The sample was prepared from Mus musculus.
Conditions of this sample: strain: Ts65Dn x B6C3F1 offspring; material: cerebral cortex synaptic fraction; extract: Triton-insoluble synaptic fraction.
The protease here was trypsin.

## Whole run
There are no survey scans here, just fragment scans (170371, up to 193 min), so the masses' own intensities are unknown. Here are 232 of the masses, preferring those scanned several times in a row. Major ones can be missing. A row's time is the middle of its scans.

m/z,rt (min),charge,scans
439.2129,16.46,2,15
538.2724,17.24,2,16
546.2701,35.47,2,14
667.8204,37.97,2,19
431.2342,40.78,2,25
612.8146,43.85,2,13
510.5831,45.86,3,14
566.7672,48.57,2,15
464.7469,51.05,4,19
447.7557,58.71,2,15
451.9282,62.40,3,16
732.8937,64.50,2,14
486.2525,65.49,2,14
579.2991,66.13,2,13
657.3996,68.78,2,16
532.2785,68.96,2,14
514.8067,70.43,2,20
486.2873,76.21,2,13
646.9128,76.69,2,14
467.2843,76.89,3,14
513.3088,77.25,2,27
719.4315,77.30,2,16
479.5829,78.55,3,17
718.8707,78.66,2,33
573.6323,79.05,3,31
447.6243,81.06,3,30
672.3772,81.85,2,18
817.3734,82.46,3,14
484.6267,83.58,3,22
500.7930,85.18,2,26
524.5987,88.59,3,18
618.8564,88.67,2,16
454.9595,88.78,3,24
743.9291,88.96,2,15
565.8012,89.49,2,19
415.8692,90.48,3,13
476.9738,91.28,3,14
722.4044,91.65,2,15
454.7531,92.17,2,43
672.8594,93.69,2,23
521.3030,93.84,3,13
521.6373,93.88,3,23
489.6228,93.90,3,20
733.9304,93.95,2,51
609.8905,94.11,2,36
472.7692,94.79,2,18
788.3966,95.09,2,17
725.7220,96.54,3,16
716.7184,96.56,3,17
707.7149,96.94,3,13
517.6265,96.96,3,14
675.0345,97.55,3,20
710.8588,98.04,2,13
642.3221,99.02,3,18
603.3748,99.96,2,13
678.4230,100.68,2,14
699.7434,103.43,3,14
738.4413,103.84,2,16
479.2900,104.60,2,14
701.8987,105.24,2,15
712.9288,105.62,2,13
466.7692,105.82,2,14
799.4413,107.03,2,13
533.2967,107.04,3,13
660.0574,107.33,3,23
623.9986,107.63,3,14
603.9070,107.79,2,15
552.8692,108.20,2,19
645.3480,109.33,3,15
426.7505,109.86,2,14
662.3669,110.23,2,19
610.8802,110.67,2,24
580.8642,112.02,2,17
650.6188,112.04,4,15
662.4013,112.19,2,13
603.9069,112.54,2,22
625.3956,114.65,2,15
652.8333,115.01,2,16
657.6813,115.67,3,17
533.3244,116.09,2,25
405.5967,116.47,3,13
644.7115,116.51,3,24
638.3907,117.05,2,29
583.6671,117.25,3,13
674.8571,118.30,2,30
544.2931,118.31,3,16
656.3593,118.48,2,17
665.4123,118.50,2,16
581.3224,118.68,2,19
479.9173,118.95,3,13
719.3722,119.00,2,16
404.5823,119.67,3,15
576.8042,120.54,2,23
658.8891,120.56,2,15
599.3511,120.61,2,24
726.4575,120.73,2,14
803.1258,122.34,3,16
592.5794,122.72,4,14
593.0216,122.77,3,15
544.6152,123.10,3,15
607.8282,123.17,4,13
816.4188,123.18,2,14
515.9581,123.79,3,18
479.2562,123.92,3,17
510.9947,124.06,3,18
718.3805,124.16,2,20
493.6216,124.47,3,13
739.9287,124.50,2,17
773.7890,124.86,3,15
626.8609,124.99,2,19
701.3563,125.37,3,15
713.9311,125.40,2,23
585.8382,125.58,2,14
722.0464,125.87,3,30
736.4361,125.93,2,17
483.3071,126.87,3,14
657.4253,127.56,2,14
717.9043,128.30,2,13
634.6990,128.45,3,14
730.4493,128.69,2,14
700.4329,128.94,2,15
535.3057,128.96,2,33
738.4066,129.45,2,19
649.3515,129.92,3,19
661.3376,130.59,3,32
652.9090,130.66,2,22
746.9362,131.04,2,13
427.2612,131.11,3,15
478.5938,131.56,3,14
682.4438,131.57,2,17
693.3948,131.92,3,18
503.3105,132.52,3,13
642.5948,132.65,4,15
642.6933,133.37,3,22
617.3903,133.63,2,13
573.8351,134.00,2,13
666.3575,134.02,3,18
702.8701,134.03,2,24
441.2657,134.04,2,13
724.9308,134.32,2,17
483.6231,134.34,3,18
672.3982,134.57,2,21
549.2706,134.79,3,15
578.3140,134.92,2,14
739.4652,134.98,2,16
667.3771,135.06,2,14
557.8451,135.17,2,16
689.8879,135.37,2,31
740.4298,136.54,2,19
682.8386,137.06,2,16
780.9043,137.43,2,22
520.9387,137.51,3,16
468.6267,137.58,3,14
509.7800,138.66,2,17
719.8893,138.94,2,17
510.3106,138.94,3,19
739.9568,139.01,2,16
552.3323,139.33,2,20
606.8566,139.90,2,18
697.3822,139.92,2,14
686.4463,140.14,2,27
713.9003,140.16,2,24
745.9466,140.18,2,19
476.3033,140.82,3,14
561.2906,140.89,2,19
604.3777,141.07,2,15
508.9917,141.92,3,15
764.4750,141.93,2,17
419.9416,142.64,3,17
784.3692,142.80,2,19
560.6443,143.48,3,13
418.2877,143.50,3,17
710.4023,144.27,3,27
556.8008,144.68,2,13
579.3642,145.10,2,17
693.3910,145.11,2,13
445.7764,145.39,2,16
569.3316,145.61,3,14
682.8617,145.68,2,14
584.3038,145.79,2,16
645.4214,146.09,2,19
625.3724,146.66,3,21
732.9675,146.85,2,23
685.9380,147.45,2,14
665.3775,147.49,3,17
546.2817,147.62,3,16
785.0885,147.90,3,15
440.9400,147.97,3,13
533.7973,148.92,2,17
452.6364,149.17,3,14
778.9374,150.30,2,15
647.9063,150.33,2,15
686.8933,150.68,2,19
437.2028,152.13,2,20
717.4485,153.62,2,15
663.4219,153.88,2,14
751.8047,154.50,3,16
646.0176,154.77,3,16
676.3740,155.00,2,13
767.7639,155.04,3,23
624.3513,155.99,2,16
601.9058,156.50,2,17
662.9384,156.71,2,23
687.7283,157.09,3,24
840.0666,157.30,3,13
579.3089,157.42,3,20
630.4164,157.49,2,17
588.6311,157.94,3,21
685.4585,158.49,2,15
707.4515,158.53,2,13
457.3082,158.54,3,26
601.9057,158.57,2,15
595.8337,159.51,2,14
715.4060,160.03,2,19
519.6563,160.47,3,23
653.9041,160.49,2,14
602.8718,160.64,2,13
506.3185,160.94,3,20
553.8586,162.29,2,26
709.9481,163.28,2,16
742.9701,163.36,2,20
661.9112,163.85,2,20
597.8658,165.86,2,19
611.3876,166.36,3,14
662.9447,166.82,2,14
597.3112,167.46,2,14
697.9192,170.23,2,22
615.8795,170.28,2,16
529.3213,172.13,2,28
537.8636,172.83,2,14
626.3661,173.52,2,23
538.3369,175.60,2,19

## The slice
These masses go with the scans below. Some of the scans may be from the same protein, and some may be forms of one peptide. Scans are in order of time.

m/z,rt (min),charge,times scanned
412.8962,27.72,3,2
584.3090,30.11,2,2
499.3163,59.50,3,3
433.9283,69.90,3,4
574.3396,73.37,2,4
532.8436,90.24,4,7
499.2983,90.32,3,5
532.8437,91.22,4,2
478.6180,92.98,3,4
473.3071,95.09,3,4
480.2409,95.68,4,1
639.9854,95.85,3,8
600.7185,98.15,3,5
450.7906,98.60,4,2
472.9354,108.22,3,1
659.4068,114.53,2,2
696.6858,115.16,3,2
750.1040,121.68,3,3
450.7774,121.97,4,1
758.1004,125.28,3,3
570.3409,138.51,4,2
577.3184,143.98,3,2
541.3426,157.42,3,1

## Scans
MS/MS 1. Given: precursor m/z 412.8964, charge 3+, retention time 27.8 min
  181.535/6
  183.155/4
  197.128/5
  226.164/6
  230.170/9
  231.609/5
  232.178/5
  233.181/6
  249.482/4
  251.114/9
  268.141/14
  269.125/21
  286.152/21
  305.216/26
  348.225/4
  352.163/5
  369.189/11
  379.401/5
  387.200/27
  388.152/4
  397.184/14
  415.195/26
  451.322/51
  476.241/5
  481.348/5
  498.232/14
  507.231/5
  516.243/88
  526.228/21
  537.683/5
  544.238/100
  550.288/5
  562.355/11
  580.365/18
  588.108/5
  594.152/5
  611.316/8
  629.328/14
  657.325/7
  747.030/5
Proposed sequence: EREEIEK[TMTpro]
P(correct): 0.99
Source protein: 28 kDa heat- and acid-stable phosphoprotein (Pdap1, Q3UHX2)
Labelled peaks:
  226.164 y1^2
  268.141 b2-H2O
  269.125 b2-NH3
  286.152 b2
  305.216 cleaved tag
  387.200 a3
  397.184 b3-H2O
  415.195 b3
  451.322 y1
  516.243 a4
  526.228 b4-H2O
  544.238 b4
  562.355 y2-H2O
  580.365 y2
  629.328 a5
  657.325 b5

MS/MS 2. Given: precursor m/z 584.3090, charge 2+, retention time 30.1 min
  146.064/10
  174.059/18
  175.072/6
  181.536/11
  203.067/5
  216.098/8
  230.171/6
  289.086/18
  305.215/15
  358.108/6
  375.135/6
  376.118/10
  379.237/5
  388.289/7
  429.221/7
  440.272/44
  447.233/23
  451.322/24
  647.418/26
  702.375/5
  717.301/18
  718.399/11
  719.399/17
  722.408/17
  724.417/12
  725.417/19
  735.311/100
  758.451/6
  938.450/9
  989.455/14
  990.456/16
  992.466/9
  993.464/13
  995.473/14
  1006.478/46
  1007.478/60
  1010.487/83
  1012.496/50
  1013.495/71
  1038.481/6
Proposed sequence: [Acetyl]-MDSQGRK[TMTpro]
P(correct): 0.95
Source protein: Actin-related protein 2 (Actr2, P61161)
Labelled peaks:
  146.064 a1
  174.059 b1
  289.086 b2
  305.215 cleaved tag
  358.108 b3-H2O
  376.118 b3
  429.221 internal-SQGR
  440.272 y5^2
  451.322 y1
  647.418 y3-NH3
  717.301 b6

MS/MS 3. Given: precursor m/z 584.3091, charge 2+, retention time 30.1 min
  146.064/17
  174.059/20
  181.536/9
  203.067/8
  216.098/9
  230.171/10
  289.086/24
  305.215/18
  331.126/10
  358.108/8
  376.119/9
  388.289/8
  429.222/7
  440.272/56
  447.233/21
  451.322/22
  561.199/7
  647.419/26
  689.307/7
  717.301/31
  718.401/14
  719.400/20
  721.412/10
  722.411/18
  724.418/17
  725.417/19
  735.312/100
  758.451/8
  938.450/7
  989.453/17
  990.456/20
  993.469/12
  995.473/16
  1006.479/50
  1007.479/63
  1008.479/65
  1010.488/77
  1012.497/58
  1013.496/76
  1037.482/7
Same precursor as scan 2 and at about the same time. Shared peaks include that scan's b1, b2, b3, b6, y1 and y5^2.
Proposed sequence: [Acetyl]-MDSQGRK[TMTpro]
P(correct): 0.95
Source protein: Actin-related protein 2 (Actr2, P61161)
Labelled peaks:
  146.064 a1
  174.059 b1
  289.086 b2
  305.215 cleaved tag
  331.126 internal-DSQ
  358.108 b3-H2O
  376.119 b3
  429.222 internal-SQGR
  440.272 y5^2
  451.322 y1
  561.199 b5
  647.419 y3-NH3
  689.307 a6
  717.301 b6

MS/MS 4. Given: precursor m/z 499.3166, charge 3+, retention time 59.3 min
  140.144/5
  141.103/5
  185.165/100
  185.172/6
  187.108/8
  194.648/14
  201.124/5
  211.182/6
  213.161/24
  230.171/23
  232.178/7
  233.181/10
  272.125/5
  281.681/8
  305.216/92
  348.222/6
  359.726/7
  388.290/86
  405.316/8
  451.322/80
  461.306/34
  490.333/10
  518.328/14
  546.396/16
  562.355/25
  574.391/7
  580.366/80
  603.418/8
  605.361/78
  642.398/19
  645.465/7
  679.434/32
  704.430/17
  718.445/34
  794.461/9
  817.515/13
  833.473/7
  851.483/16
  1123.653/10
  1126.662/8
Proposed sequence: VLK[TMTpro]GDVEK[TMTpro]
P(correct): 0.99
Source protein: Actin-related protein 2 (Actr2, P61161)
Labelled peaks:
  185.165 a2
  213.161 b2
  272.125 internal-GDV
  281.681 y2-H2O^2
  305.216 cleaved tag
  451.322 y1
  490.333 internal-K[TMTpro]G
  546.396 internal-LK[TMTpro]
  562.355 y2-H2O
  580.366 y2
  603.418 internal-LK[TMTpro]G
  605.361 internal-K[TMTpro]GD
  642.398 y6^2
  645.465 b3
  679.434 y3
  704.430 internal-K[TMTpro]GDV
  718.445 internal-LK[TMTpro]GD
  794.461 y4
  817.515 b5
  833.473 y5-H2O
  851.483 y5

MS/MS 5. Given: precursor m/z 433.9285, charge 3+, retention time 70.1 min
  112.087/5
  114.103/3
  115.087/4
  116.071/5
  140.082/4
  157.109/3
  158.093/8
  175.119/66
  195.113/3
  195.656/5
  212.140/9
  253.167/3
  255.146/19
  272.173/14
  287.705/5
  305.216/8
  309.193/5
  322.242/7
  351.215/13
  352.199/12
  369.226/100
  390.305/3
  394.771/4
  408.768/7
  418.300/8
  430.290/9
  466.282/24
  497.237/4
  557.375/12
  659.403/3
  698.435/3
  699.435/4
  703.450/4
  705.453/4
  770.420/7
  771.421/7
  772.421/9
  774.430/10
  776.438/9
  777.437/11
Proposed sequence: [TMTpro]-IRIEDPPR
P(correct): 0.99
Source protein: Actin-related protein 2 (Actr2, P61161)
Labelled peaks:
  112.087 imm(R-NH3)
  157.109 y1-H2O
  158.093 y1-NH3
  175.119 y1
  195.113 internal-PP
  255.146 y2-NH3
  272.173 y2
  287.705 b2^2
  305.216 cleaved tag
  351.215 y3-H2O
  352.199 y3-NH3
  369.226 y3
  390.305 a1
  408.768 b4^2
  418.300 b1
  466.282 b5^2
  557.375 b2-NH3

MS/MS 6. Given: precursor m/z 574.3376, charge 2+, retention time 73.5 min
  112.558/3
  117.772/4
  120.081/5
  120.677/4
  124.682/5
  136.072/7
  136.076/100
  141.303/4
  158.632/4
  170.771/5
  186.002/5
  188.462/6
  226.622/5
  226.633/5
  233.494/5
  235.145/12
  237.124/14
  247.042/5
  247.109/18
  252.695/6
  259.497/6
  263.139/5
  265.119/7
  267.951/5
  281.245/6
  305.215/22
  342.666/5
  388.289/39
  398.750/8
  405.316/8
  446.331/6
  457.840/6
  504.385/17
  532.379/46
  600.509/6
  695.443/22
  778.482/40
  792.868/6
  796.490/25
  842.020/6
Proposed sequence: not identified

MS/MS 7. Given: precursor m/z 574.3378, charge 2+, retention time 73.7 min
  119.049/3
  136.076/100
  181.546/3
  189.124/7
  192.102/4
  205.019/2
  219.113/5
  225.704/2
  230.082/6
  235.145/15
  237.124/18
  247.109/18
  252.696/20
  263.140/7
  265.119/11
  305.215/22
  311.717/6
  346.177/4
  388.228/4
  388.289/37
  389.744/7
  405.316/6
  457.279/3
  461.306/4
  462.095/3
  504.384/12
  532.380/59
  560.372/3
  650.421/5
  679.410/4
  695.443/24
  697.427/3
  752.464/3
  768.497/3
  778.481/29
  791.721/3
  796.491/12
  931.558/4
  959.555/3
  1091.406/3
Proposed sequence: no peptide assigned

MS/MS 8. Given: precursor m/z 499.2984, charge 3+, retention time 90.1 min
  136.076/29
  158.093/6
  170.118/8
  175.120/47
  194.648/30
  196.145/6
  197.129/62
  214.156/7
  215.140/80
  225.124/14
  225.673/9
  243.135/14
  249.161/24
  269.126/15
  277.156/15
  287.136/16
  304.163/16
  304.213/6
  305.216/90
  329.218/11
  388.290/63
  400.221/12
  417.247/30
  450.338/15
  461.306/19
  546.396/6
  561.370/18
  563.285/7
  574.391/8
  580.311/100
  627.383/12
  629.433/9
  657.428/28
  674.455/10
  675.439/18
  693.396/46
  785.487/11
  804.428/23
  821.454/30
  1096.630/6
Proposed sequence: ELK[TMTpro]QLYLER
P(correct): 0.99
Source protein: Actin-related protein 2 (Actr2, P61161)
Labelled peaks:
  136.076 imm(Y)
  158.093 y1-NH3
  175.120 y1
  215.140 a2
  225.124 b2-H2O
  243.135 b2
  249.161 internal-LY-CO
  277.156 internal-LY
  287.136 y2-NH3
  304.163 y2
  305.216 cleaved tag
  329.218 b3-H2O^2
  400.221 y3-NH3
  417.247 y3
  546.396 internal-LK[TMTpro]
  561.370 internal-K[TMTpro]Q
  563.285 y4-NH3
  580.311 y4
  627.383 y7^2
  657.428 b3-H2O
  674.455 internal-LK[TMTpro]Q
  675.439 b3
  693.396 y5
  785.487 b4-H2O
  804.428 y6-NH3
  821.454 y6

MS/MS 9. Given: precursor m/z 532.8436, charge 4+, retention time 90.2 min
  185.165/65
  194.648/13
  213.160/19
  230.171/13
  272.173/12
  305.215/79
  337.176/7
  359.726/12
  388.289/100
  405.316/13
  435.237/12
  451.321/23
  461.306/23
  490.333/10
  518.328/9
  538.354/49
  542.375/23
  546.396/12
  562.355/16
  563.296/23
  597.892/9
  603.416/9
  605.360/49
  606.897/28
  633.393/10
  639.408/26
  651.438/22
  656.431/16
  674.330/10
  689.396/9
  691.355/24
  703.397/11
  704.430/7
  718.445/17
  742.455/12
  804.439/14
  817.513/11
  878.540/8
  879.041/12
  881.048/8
Against scan 4, the neutral mass is about 632.42 Da heavier. Shared peaks include that scan's b2, b5 and y1.
Proposed sequence: VLK[TMTpro]GDVEK[TMTpro]LSK[TMTpro]
P(correct): 0.99
Source protein: Actin-related protein 2 (Actr2, P61161)
Labelled peaks:
  185.165 a2
  213.160 b2
  305.215 cleaved tag
  451.321 y1
  538.354 y2
  542.375 y4^2
  597.892 y5-H2O^2
  603.416 internal-LK[TMTpro]G
  605.360 internal-K[TMTpro]GD
  606.897 y5^2
  639.408 y9^3
  651.438 y3
  656.431 y6^2
  704.430 internal-K[TMTpro]GDV
  718.445 internal-LK[TMTpro]GD
  742.455 y8^2
  817.513 b5

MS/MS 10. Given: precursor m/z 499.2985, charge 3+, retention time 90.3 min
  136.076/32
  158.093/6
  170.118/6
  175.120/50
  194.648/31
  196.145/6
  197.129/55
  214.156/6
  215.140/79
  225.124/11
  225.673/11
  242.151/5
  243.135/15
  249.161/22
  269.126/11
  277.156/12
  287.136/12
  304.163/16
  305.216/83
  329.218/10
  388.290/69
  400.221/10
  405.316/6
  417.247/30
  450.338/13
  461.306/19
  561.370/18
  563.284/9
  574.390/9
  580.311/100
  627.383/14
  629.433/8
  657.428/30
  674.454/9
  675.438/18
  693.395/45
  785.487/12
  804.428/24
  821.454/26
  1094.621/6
Same precursor as scan 8 and at about the same time. Shared peaks include that scan's b3, y1, y2, y3, y4, y5, y6 and y7^2.
Proposed sequence: ELK[TMTpro]QLYLER
P(correct): 0.99
Source protein: Actin-related protein 2 (Actr2, P61161)
Labelled peaks:
  136.076 imm(Y)
  158.093 y1-NH3
  175.120 y1
  214.156 internal-QL-CO
  215.140 a2
  225.124 b2-H2O
  242.151 internal-QL
  243.135 b2
  249.161 internal-LY-CO
  277.156 internal-LY
  287.136 y2-NH3
  304.163 y2
  305.216 cleaved tag
  329.218 b3-H2O^2
  400.221 y3-NH3
  417.247 y3
  561.370 internal-K[TMTpro]Q
  563.284 y4-NH3
  580.311 y4
  627.383 y7^2
  657.428 b3-H2O
  674.454 internal-LK[TMTpro]Q
  675.438 b3
  693.395 y5
  785.487 b4-H2O
  804.428 y6-NH3
  821.454 y6

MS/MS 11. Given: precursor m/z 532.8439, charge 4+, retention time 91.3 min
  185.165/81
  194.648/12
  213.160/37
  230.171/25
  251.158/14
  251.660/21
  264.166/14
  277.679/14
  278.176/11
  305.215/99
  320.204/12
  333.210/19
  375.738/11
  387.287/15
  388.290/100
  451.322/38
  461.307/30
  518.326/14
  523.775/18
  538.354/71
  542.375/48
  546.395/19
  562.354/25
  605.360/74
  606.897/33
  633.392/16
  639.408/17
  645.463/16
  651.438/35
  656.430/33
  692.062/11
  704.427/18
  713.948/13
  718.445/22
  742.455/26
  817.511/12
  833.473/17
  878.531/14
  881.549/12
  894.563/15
Same precursor as scan 9. Recurring here: that scan's y1, y2, y3, y4^2, y5^2, y6^2, y8^2 and y9^3.
Proposed sequence: VLK[TMTpro]GDVEK[TMTpro]LSK[TMTpro]
P(correct): 0.99
Source protein: Actin-related protein 2 (Actr2, P61161)
Labelled peaks:
  185.165 a2
  213.160 b2
  305.215 cleaved tag
  451.322 y1
  538.354 y2
  542.375 y4^2
  546.395 internal-LK[TMTpro]
  562.354 internal-EK[TMTpro]
  605.360 internal-K[TMTpro]GD
  606.897 y5^2
  639.408 y9^3
  645.463 b3
  651.438 y3
  656.430 y6^2
  704.427 internal-K[TMTpro]GDV
  713.948 y7^2
  718.445 internal-LK[TMTpro]GD
  742.455 y8^2
  817.511 b5

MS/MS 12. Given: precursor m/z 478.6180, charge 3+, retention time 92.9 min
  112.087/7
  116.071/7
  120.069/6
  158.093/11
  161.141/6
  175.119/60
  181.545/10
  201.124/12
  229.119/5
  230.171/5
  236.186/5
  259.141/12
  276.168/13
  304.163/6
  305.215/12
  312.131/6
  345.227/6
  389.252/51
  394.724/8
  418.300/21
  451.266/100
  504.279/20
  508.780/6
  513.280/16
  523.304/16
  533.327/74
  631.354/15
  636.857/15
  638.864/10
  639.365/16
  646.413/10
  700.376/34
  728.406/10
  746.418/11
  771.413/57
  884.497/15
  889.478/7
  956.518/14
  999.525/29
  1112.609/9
Proposed sequence: [TMTpro]-LDIAGRDITR
P(correct): 0.99
Source protein: Actin-related protein 2 (Actr2, P61161)
Labelled peaks:
  112.087 imm(R-NH3)
  158.093 y1-NH3
  175.119 y1
  201.124 internal-DI-CO
  229.119 internal-DI
  259.141 y2-NH3
  276.168 y2
  305.215 cleaved tag
  389.252 y3
  394.724 y7^2
  418.300 b1
  451.266 y8^2
  504.279 y4
  508.780 y9^2
  523.304 b7^2
  533.327 b2
  646.413 b3
  700.376 y6-NH3
  771.413 y7-NH3
  884.497 y8-NH3
  999.525 y9-NH3

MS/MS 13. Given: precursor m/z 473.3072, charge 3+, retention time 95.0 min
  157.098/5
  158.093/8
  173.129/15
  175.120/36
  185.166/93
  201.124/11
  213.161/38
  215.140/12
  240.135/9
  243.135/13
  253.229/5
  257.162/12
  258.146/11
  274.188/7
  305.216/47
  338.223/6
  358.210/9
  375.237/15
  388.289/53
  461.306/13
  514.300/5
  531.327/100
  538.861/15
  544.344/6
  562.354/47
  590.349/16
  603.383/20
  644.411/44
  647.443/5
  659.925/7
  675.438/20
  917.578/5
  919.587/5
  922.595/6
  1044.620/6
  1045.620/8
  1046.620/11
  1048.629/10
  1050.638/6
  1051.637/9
Proposed sequence: VLEK[TMTpro]LGVTVR
P(correct): 0.99
Source protein: Actin-related protein 2 (Actr2, P61161)
Labelled peaks:
  157.098 internal-GV
  158.093 y1-NH3
  173.129 internal-VT-CO
  175.120 y1
  185.166 a2
  201.124 internal-VT
  213.161 b2
  215.140 internal-LE-CO
  240.135 internal-GVT-H2O
  243.135 internal-LE
  257.162 y2-NH3
  258.146 internal-GVT
  274.188 y2
  305.216 cleaved tag
  358.210 y3-NH3
  375.237 y3
  514.300 y5-NH3
  531.327 y5
  538.861 y7^2
  544.344 internal-EK[TMTpro]-H2O
  562.354 internal-EK[TMTpro]
  603.383 y8^2
  644.411 y6
  659.925 y9^2
  675.438 internal-LEK[TMTpro]

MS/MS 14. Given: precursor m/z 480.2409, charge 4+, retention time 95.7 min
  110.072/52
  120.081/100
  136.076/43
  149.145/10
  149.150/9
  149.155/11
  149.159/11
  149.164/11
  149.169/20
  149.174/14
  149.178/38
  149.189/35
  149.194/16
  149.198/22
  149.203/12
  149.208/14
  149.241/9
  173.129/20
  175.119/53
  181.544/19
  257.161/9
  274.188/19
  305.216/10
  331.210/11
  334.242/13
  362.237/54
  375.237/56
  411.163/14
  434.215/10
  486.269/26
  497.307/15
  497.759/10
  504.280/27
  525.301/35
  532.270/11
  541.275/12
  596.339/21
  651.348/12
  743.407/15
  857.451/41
Proposed sequence: [TMTpro]-GYAFNHSADFETVR
P(correct): 0.99
Source protein: Actin-related protein 2 (Actr2, P61161)
Labelled peaks:
  110.072 imm(H)
  120.081 imm(F)
  136.076 imm(Y)
  175.119 y1
  257.161 y2-NH3
  274.188 y2
  305.216 cleaved tag
  334.242 a1
  362.237 b1
  375.237 y3
  411.163 internal-HSAD
  486.269 y4-H2O
  497.307 a2
  497.759 b6^2
  504.280 y4
  525.301 b2
  532.270 b7-H2O^2
  541.275 b7^2
  596.339 b3
  651.348 y5
  743.407 b4
  857.451 b5

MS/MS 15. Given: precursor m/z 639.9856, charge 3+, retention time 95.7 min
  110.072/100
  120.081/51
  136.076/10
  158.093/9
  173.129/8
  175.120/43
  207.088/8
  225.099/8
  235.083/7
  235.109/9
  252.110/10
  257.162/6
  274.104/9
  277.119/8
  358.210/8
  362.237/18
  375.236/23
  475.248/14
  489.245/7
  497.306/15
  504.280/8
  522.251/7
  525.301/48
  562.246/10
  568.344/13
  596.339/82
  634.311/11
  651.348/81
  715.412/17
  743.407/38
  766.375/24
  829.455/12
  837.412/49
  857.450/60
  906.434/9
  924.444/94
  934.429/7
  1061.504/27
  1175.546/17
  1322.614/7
Same neutral mass as scan 14, at another charge and at about the same time. Shared peaks include scan 14's b2, b3, b4, b5, y1, y3, y4 and y5.
Proposed sequence: [TMTpro]-GYAFNHSADFETVR
P(correct): 0.99
Source protein: Actin-related protein 2 (Actr2, P61161)
Labelled peaks:
  110.072 imm(H)
  120.081 imm(F)
  136.076 imm(Y)
  158.093 y1-NH3
  175.120 y1
  207.088 internal-HS-H2O
  225.099 internal-HS
  235.109 internal-YA
  252.110 internal-NH
  257.162 y2-NH3
  274.104 internal-SAD
  277.119 internal-FE
  358.210 y3-NH3
  362.237 b1
  375.236 y3
  489.245 b6-NH3^2
  497.306 a2
  504.280 y4
  522.251 y9-H2O^2
  525.301 b2
  568.344 a3
  596.339 b3
  634.311 b9^2
  651.348 y5
  715.412 a4
  743.407 b4
  766.375 y6
  829.455 a5
  837.412 y7
  857.450 b5
  906.434 y8-H2O
  924.444 y8
  1061.504 y9
  1175.546 y10
  1322.614 y11

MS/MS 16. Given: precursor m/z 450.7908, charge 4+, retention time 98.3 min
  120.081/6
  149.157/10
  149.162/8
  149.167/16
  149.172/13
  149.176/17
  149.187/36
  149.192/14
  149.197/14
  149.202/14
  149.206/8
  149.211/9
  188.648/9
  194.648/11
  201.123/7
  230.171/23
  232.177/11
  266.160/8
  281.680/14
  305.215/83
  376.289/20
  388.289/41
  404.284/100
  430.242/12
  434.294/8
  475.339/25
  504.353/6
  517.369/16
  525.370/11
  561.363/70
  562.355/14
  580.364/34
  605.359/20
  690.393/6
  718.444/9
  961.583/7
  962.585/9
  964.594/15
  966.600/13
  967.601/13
Proposed sequence: [TMTpro]-VLK[TMTpro]GDVEK[TMTpro]
P(correct): 0.98
Source protein: Actin-related protein 2 (Actr2, P61161)
Labelled peaks:
  281.680 y2-H2O^2
  305.215 cleaved tag
  376.289 a1
  404.284 b1
  434.294 y1-NH3
  475.339 b3^2
  517.369 b2
  561.363 b5^2
  562.355 y2-H2O
  580.364 y2
  605.359 internal-K[TMTpro]GD
  718.444 internal-LK[TMTpro]GD

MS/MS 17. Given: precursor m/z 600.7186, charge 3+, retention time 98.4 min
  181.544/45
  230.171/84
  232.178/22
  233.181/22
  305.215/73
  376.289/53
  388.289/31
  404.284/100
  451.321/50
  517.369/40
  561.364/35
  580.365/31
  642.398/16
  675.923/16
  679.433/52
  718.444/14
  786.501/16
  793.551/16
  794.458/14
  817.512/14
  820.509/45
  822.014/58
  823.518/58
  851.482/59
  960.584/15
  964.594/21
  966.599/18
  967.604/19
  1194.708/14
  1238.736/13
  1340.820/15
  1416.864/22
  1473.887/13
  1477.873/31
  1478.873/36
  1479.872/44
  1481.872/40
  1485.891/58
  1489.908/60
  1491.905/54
The same neutral mass as scan 16, at another charge and at about the same time. Recurring here: scan 16's b1, b2, b5^2 and y2.
Proposed sequence: [TMTpro]-VLK[TMTpro]GDVEK[TMTpro]
P(correct): 0.99
Source protein: Actin-related protein 2 (Actr2, P61161)
Labelled peaks:
  305.215 cleaved tag
  376.289 a1
  404.284 b1
  451.321 y1
  517.369 b2
  561.364 b5^2
  580.365 y2
  642.398 y6^2
  679.433 y3
  718.444 internal-LK[TMTpro]GD
  794.458 y4
  851.482 y5

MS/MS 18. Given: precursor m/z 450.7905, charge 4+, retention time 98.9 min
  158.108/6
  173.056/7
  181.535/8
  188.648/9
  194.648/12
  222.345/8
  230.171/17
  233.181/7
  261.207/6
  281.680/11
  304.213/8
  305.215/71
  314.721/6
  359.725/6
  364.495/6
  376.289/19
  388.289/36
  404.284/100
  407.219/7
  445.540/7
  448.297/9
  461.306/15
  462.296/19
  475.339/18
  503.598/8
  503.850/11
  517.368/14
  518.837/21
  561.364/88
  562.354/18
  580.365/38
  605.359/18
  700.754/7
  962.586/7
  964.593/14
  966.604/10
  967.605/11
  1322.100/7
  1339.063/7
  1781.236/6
Same neutral mass as scan 17, at another charge. Recurring here: that scan's b1, b2, b5^2 and y2.
Proposed sequence: [TMTpro]-VLK[TMTpro]GDVEK[TMTpro]
P(correct): 0.99
Source protein: Actin-related protein 2 (Actr2, P61161)
Labelled peaks:
  173.056 internal-GD
  281.680 y2-H2O^2
  305.215 cleaved tag
  376.289 a1
  404.284 b1
  475.339 b3^2
  503.850 b4^2
  517.368 b2
  561.364 b5^2
  562.354 y2-H2O
  580.365 y2
  605.359 internal-K[TMTpro]GD

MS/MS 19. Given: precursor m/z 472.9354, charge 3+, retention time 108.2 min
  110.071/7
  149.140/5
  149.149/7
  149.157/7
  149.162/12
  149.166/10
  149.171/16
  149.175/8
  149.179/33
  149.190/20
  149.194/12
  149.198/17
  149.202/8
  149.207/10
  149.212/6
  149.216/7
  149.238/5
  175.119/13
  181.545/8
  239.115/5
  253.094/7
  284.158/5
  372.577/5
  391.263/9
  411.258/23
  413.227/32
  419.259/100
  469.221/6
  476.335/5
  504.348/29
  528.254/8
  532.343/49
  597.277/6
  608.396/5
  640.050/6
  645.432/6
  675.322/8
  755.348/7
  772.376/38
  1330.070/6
Proposed sequence: [TMTpro]-NILPFDHTR
P(correct): 0.99
Source protein: Tyrosine-protein phosphatase non-receptor type 11 (Ptpn11, P35235)
Labelled peaks:
  110.071 imm(H)
  175.119 y1
  239.115 internal-HT
  253.094 internal-DH
  391.263 a1
  413.227 y3
  419.259 b1
  504.348 a2
  528.254 y4
  532.343 b2
  645.432 b3
  675.322 y5
  755.348 y6-NH3
  772.376 y6

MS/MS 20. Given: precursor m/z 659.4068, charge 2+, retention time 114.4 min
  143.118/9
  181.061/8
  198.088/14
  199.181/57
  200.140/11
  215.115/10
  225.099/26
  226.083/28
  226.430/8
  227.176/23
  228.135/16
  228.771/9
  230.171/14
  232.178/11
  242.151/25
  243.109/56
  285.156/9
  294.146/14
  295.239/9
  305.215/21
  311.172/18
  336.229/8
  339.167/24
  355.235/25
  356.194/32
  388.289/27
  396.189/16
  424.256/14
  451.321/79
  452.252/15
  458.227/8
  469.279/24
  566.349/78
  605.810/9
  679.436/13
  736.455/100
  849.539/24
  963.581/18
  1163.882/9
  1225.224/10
Proposed sequence: LLQNIGIDK[TMTpro]
P(correct): 0.99
Source protein: Zinc transporter ZIP6 (Slc39a6, Q8C145)
Labelled peaks:
  199.181 a2
  200.140 internal-NI-CO
  215.115 internal-QN-CO
  227.176 b2
  228.135 internal-NI
  242.151 internal-LQ
  243.109 internal-QN
  285.156 internal-NIG
  305.215 cleaved tag
  355.235 b3
  356.194 internal-LQN
  451.321 y1
  452.252 b4-NH3
  469.279 b4
  566.349 y2
  679.436 y3
  736.455 y4
  849.539 y5
  963.581 y6

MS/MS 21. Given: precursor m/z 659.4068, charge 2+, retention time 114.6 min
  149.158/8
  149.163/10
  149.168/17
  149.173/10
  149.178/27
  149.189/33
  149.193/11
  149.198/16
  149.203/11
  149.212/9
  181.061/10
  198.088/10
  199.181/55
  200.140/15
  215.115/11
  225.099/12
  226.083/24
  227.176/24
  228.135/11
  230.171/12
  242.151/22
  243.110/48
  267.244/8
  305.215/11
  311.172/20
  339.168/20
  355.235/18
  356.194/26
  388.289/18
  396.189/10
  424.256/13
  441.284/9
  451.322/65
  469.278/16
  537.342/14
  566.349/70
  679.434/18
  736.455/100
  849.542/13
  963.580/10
Same precursor as scan 20 and at about the same time. The peaks in common include that scan's b3, b4, y1, y2, y3, y4, y5 and y6.
Proposed sequence: LLQNIGIDK[TMTpro]
P(correct): 0.99
Source protein: Zinc transporter ZIP6 (Slc39a6, Q8C145)
Labelled peaks:
  199.181 a2
  200.140 internal-NI-CO
  215.115 internal-QN-CO
  227.176 b2
  228.135 internal-NI
  242.151 internal-LQ
  243.110 internal-QN
  305.215 cleaved tag
  355.235 b3
  356.194 internal-LQN
  441.284 a4
  451.322 y1
  469.278 b4
  566.349 y2
  679.434 y3
  736.455 y4
  849.542 y5
  963.580 y6

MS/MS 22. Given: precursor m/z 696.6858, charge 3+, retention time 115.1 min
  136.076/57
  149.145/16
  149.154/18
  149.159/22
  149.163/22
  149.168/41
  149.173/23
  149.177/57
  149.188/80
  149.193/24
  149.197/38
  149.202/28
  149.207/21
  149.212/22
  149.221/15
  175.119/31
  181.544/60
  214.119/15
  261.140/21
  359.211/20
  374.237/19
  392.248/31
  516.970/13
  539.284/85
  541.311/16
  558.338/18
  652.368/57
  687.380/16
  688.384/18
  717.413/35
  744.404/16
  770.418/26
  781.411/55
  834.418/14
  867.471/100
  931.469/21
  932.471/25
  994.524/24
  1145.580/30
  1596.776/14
Proposed sequence: [TMTpro]-SM[Oxidation]LEVNYPM[Oxidation]ENGIVR
P(correct): 0.99
Source protein: Actin-related protein 2 (Actr2, P61161)
Labelled peaks:
  136.076 imm(Y)
  175.119 y1
  392.248 b1
  539.284 b2
  541.311 y5-NH3
  558.338 y5
  652.368 b3
  687.380 y6
  717.413 b4-CH4SO
  770.418 y7-CH4SO
  781.411 b4
  834.418 y7
  867.471 y8-CH4SO
  931.469 y8
  932.471 y8 isotope
  994.524 b6

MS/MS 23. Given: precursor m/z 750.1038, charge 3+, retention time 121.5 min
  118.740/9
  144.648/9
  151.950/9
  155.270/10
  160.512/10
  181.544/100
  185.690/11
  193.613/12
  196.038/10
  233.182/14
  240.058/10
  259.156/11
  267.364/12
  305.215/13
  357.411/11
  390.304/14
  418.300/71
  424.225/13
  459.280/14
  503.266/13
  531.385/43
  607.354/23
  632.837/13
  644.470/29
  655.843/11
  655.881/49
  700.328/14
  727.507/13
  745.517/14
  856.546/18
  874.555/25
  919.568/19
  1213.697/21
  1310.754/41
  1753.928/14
Proposed sequence: [TMTpro]-ILLTEPPM[Oxidation]NPTK[TMTpro]NR
P(correct): 0.90
Source protein: Actin-related protein 2 (Actr2, P61161)
Labelled peaks:
  305.215 cleaved tag
  390.304 a1
  418.300 b1
  531.385 b2
  644.470 b3
  727.507 b4-H2O
  745.517 b4
  856.546 b5-H2O
  874.555 b5
  919.568 y5
  1213.697 y8-CH4SO
  1310.754 y9-CH4SO

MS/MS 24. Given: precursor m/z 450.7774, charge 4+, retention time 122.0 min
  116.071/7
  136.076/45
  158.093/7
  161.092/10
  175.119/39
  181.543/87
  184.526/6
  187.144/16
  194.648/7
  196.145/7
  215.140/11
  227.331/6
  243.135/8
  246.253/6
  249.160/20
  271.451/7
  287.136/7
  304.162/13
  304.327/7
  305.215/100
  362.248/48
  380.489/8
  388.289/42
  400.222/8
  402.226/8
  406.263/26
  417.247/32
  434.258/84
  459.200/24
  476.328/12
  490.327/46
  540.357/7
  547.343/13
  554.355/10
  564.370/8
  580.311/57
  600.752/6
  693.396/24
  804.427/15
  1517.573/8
Relative to scan 10, the neutral mass is about 304.21 Da heavier. Recurring here: scan 10's y1, y2, y3, y4 and y5. Shifted by that mass: that scan's b2 to 547.343.
Proposed sequence: [TMTpro]-ELK[TMTpro]QLYLER
P(correct): 0.99
Source protein: Actin-related protein 2 (Actr2, P61161)
Labelled peaks:
  136.076 imm(Y)
  158.093 y1-NH3
  175.119 y1
  215.140 internal-LE-CO
  243.135 internal-LE
  287.136 y2-NH3
  304.162 y2
  305.215 cleaved tag
  400.222 y3-NH3
  402.226 y6-H2O^2
  406.263 a1
  417.247 y3
  434.258 b1
  490.327 b3^2
  547.343 b2
  554.355 b4^2
  580.311 y4
  693.396 y5
  804.427 y6-NH3

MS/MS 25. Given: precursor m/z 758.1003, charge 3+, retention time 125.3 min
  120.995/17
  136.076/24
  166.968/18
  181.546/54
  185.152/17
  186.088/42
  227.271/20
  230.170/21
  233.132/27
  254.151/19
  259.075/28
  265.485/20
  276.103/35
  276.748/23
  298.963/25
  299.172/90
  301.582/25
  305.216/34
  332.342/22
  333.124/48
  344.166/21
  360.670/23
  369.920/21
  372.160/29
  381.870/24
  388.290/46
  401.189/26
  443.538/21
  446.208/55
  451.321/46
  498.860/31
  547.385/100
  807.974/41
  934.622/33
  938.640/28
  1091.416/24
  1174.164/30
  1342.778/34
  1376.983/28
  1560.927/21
Proposed sequence: not identified

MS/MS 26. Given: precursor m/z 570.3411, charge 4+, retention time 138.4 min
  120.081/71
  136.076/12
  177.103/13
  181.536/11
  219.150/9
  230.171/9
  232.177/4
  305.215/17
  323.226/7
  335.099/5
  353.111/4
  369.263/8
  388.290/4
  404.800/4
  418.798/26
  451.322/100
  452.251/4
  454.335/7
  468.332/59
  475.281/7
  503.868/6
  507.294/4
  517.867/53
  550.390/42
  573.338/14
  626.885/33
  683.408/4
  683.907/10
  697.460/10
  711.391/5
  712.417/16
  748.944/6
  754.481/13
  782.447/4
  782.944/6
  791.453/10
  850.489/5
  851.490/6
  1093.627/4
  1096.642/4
Proposed sequence: [TMTpro]-K[TMTpro]VVVCDNGTGFVK[TMTpro]
P(correct): 0.99
Source protein: Actin-related protein 2 (Actr2, P61161)
Labelled peaks:
  120.081 imm(F)
  305.215 cleaved tag
  369.263 b1^2
  418.798 b2^2
  451.322 y1
  468.332 b3^2
  517.867 b4^2
  550.390 y2
  626.885 b6^2
  683.907 b7^2
  697.460 y3
  712.417 b8^2
  754.481 y4
  782.447 b10-H2O^2
  782.944 b10-NH3^2
  791.453 b10^2

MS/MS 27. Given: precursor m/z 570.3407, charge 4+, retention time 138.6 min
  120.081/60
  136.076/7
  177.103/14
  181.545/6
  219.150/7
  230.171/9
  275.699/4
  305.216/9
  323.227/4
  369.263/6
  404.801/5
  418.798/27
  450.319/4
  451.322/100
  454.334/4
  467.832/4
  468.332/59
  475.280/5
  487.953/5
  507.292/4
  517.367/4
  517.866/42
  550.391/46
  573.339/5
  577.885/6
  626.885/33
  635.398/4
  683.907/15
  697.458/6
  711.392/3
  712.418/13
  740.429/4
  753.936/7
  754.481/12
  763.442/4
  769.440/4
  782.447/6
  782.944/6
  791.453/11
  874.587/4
Same precursor as scan 26 and at about the same time. Shared peaks include scan 26's b6^2, b7^2, b8^2, b10^2, y1, y2, y3 and y4.
Proposed sequence: [TMTpro]-K[TMTpro]VVVCDNGTGFVK[TMTpro]
P(correct): 0.99
Source protein: Actin-related protein 2 (Actr2, P61161)
Labelled peaks:
  120.081 imm(F)
  275.699 y2^2
  305.216 cleaved tag
  369.263 b1^2
  418.798 b2^2
  451.322 y1
  468.332 b3^2
  517.866 b4^2
  550.391 y2
  626.885 b6^2
  683.907 b7^2
  697.458 y3
  712.418 b8^2
  753.936 b9-H2O^2
  754.481 y4
  782.447 b10-H2O^2
  782.944 b10-NH3^2
  791.453 b10^2

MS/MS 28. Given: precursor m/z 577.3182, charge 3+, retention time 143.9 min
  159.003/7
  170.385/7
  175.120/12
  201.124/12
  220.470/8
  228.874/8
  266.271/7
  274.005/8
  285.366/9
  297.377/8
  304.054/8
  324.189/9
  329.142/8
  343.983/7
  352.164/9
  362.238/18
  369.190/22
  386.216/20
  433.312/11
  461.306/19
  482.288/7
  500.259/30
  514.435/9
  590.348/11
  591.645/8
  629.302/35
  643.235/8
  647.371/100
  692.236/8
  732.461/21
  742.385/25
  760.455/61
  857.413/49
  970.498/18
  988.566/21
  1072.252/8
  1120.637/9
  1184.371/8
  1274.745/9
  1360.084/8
Proposed sequence: [TMTpro]-GVEGLIDIENPNR
P(correct): 0.99
Source protein: 28 kDa heat- and acid-stable phosphoprotein (Pdap1, Q3UHX2)
Labelled peaks:
  175.120 y1
  362.238 b1
  369.190 y3-NH3
  386.216 y3
  433.312 a2
  461.306 b2
  500.259 y4
  590.348 b3
  629.302 y5
  647.371 b4
  732.461 a5
  742.385 y6
  760.455 b5
  857.413 y7
  970.498 y8
  988.566 b7

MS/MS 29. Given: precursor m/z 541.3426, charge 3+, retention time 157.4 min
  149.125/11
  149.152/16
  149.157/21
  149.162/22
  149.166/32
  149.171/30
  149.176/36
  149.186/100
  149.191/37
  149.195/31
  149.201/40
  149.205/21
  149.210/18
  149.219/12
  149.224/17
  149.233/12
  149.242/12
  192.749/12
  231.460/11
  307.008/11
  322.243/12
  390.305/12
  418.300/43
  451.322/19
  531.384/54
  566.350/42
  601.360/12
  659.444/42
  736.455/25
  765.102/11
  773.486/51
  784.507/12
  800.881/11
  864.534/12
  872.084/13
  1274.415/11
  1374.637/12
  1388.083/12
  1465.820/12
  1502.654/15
Against scan 20, this peptide measures about 304.21 Da heavier. The peaks in common include that scan's y1, y2 and y4. Shifted by that mass: scan 20's b2 to 531.384, b3 to 659.444, b4 to 773.486.
Proposed sequence: [TMTpro]-LLQNIGIDK[TMTpro]
P(correct): 0.99
Source protein: Zinc transporter ZIP6 (Slc39a6, Q8C145)
Labelled peaks:
  390.305 a1
  418.300 b1
  451.322 y1
  531.384 b2
  566.350 y2
  659.444 b3
  736.455 y4
  773.486 b4

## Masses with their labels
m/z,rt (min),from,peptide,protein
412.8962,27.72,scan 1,EREEIEK[TMTpro],Pdap1
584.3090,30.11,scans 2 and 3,[Acetyl]-MDSQGRK[TMTpro],Actr2
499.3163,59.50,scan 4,VLK[TMTpro]GDVEK[TMTpro],Actr2
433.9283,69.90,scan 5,[TMTpro]-IRIEDPPR,Actr2
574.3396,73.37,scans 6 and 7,unknown,-
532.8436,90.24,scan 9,VLK[TMTpro]GDVEK[TMTpro]LSK[TMTpro],Actr2
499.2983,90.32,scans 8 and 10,ELK[TMTpro]QLYLER,Actr2
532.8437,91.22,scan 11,VLK[TMTpro]GDVEK[TMTpro]LSK[TMTpro],Actr2
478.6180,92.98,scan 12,[TMTpro]-LDIAGRDITR,Actr2
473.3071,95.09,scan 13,VLEK[TMTpro]LGVTVR,Actr2
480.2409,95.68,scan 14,[TMTpro]-GYAFNHSADFETVR,Actr2
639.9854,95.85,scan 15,[TMTpro]-GYAFNHSADFETVR,Actr2
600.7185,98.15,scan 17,[TMTpro]-VLK[TMTpro]GDVEK[TMTpro],Actr2
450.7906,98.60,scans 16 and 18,[TMTpro]-VLK[TMTpro]GDVEK[TMTpro],Actr2
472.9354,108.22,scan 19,[TMTpro]-NILPFDHTR,Ptpn11
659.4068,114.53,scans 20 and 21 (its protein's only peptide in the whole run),LLQNIGIDK[TMTpro],Slc39a6 (rests on one peptide)
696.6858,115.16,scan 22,[TMTpro]-SM[Oxidation]LEVNYPM[Oxidation]ENGIVR,Actr2
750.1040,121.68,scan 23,[TMTpro]-ILLTEPPM[Oxidation]NPTK[TMTpro]NR,Actr2
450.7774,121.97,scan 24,[TMTpro]-ELK[TMTpro]QLYLER,Actr2
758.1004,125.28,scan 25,unknown,-
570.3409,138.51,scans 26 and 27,[TMTpro]-K[TMTpro]VVVCDNGTGFVK[TMTpro],Actr2
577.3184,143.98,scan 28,[TMTpro]-GVEGLIDIENPNR,Pdap1
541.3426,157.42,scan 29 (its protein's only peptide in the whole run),[TMTpro]-LLQNIGIDK[TMTpro],Slc39a6 (rests on one peptide)

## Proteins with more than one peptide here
- Scans 1 and 28: 2 peptides of 28 kDa heat- and acid-stable phosphoprotein (Pdap1, Q3UHX2). These scans cover residues 76-88 and 111-117 of its 181 residues.
- Scans 2, 3, 4, 5, 8, 9, 10, 11, 12, 13, 14, 15, 16, 17, 18, 22, 23, 24, 26 and 27: 11 peptides of Actin-related protein 2 (Actr2, P61161). These scans cover residues 1-19, 66-80, 107-120, 182-191, 201-214, 320-339, 342-349 and 385-394 of its 394 residues.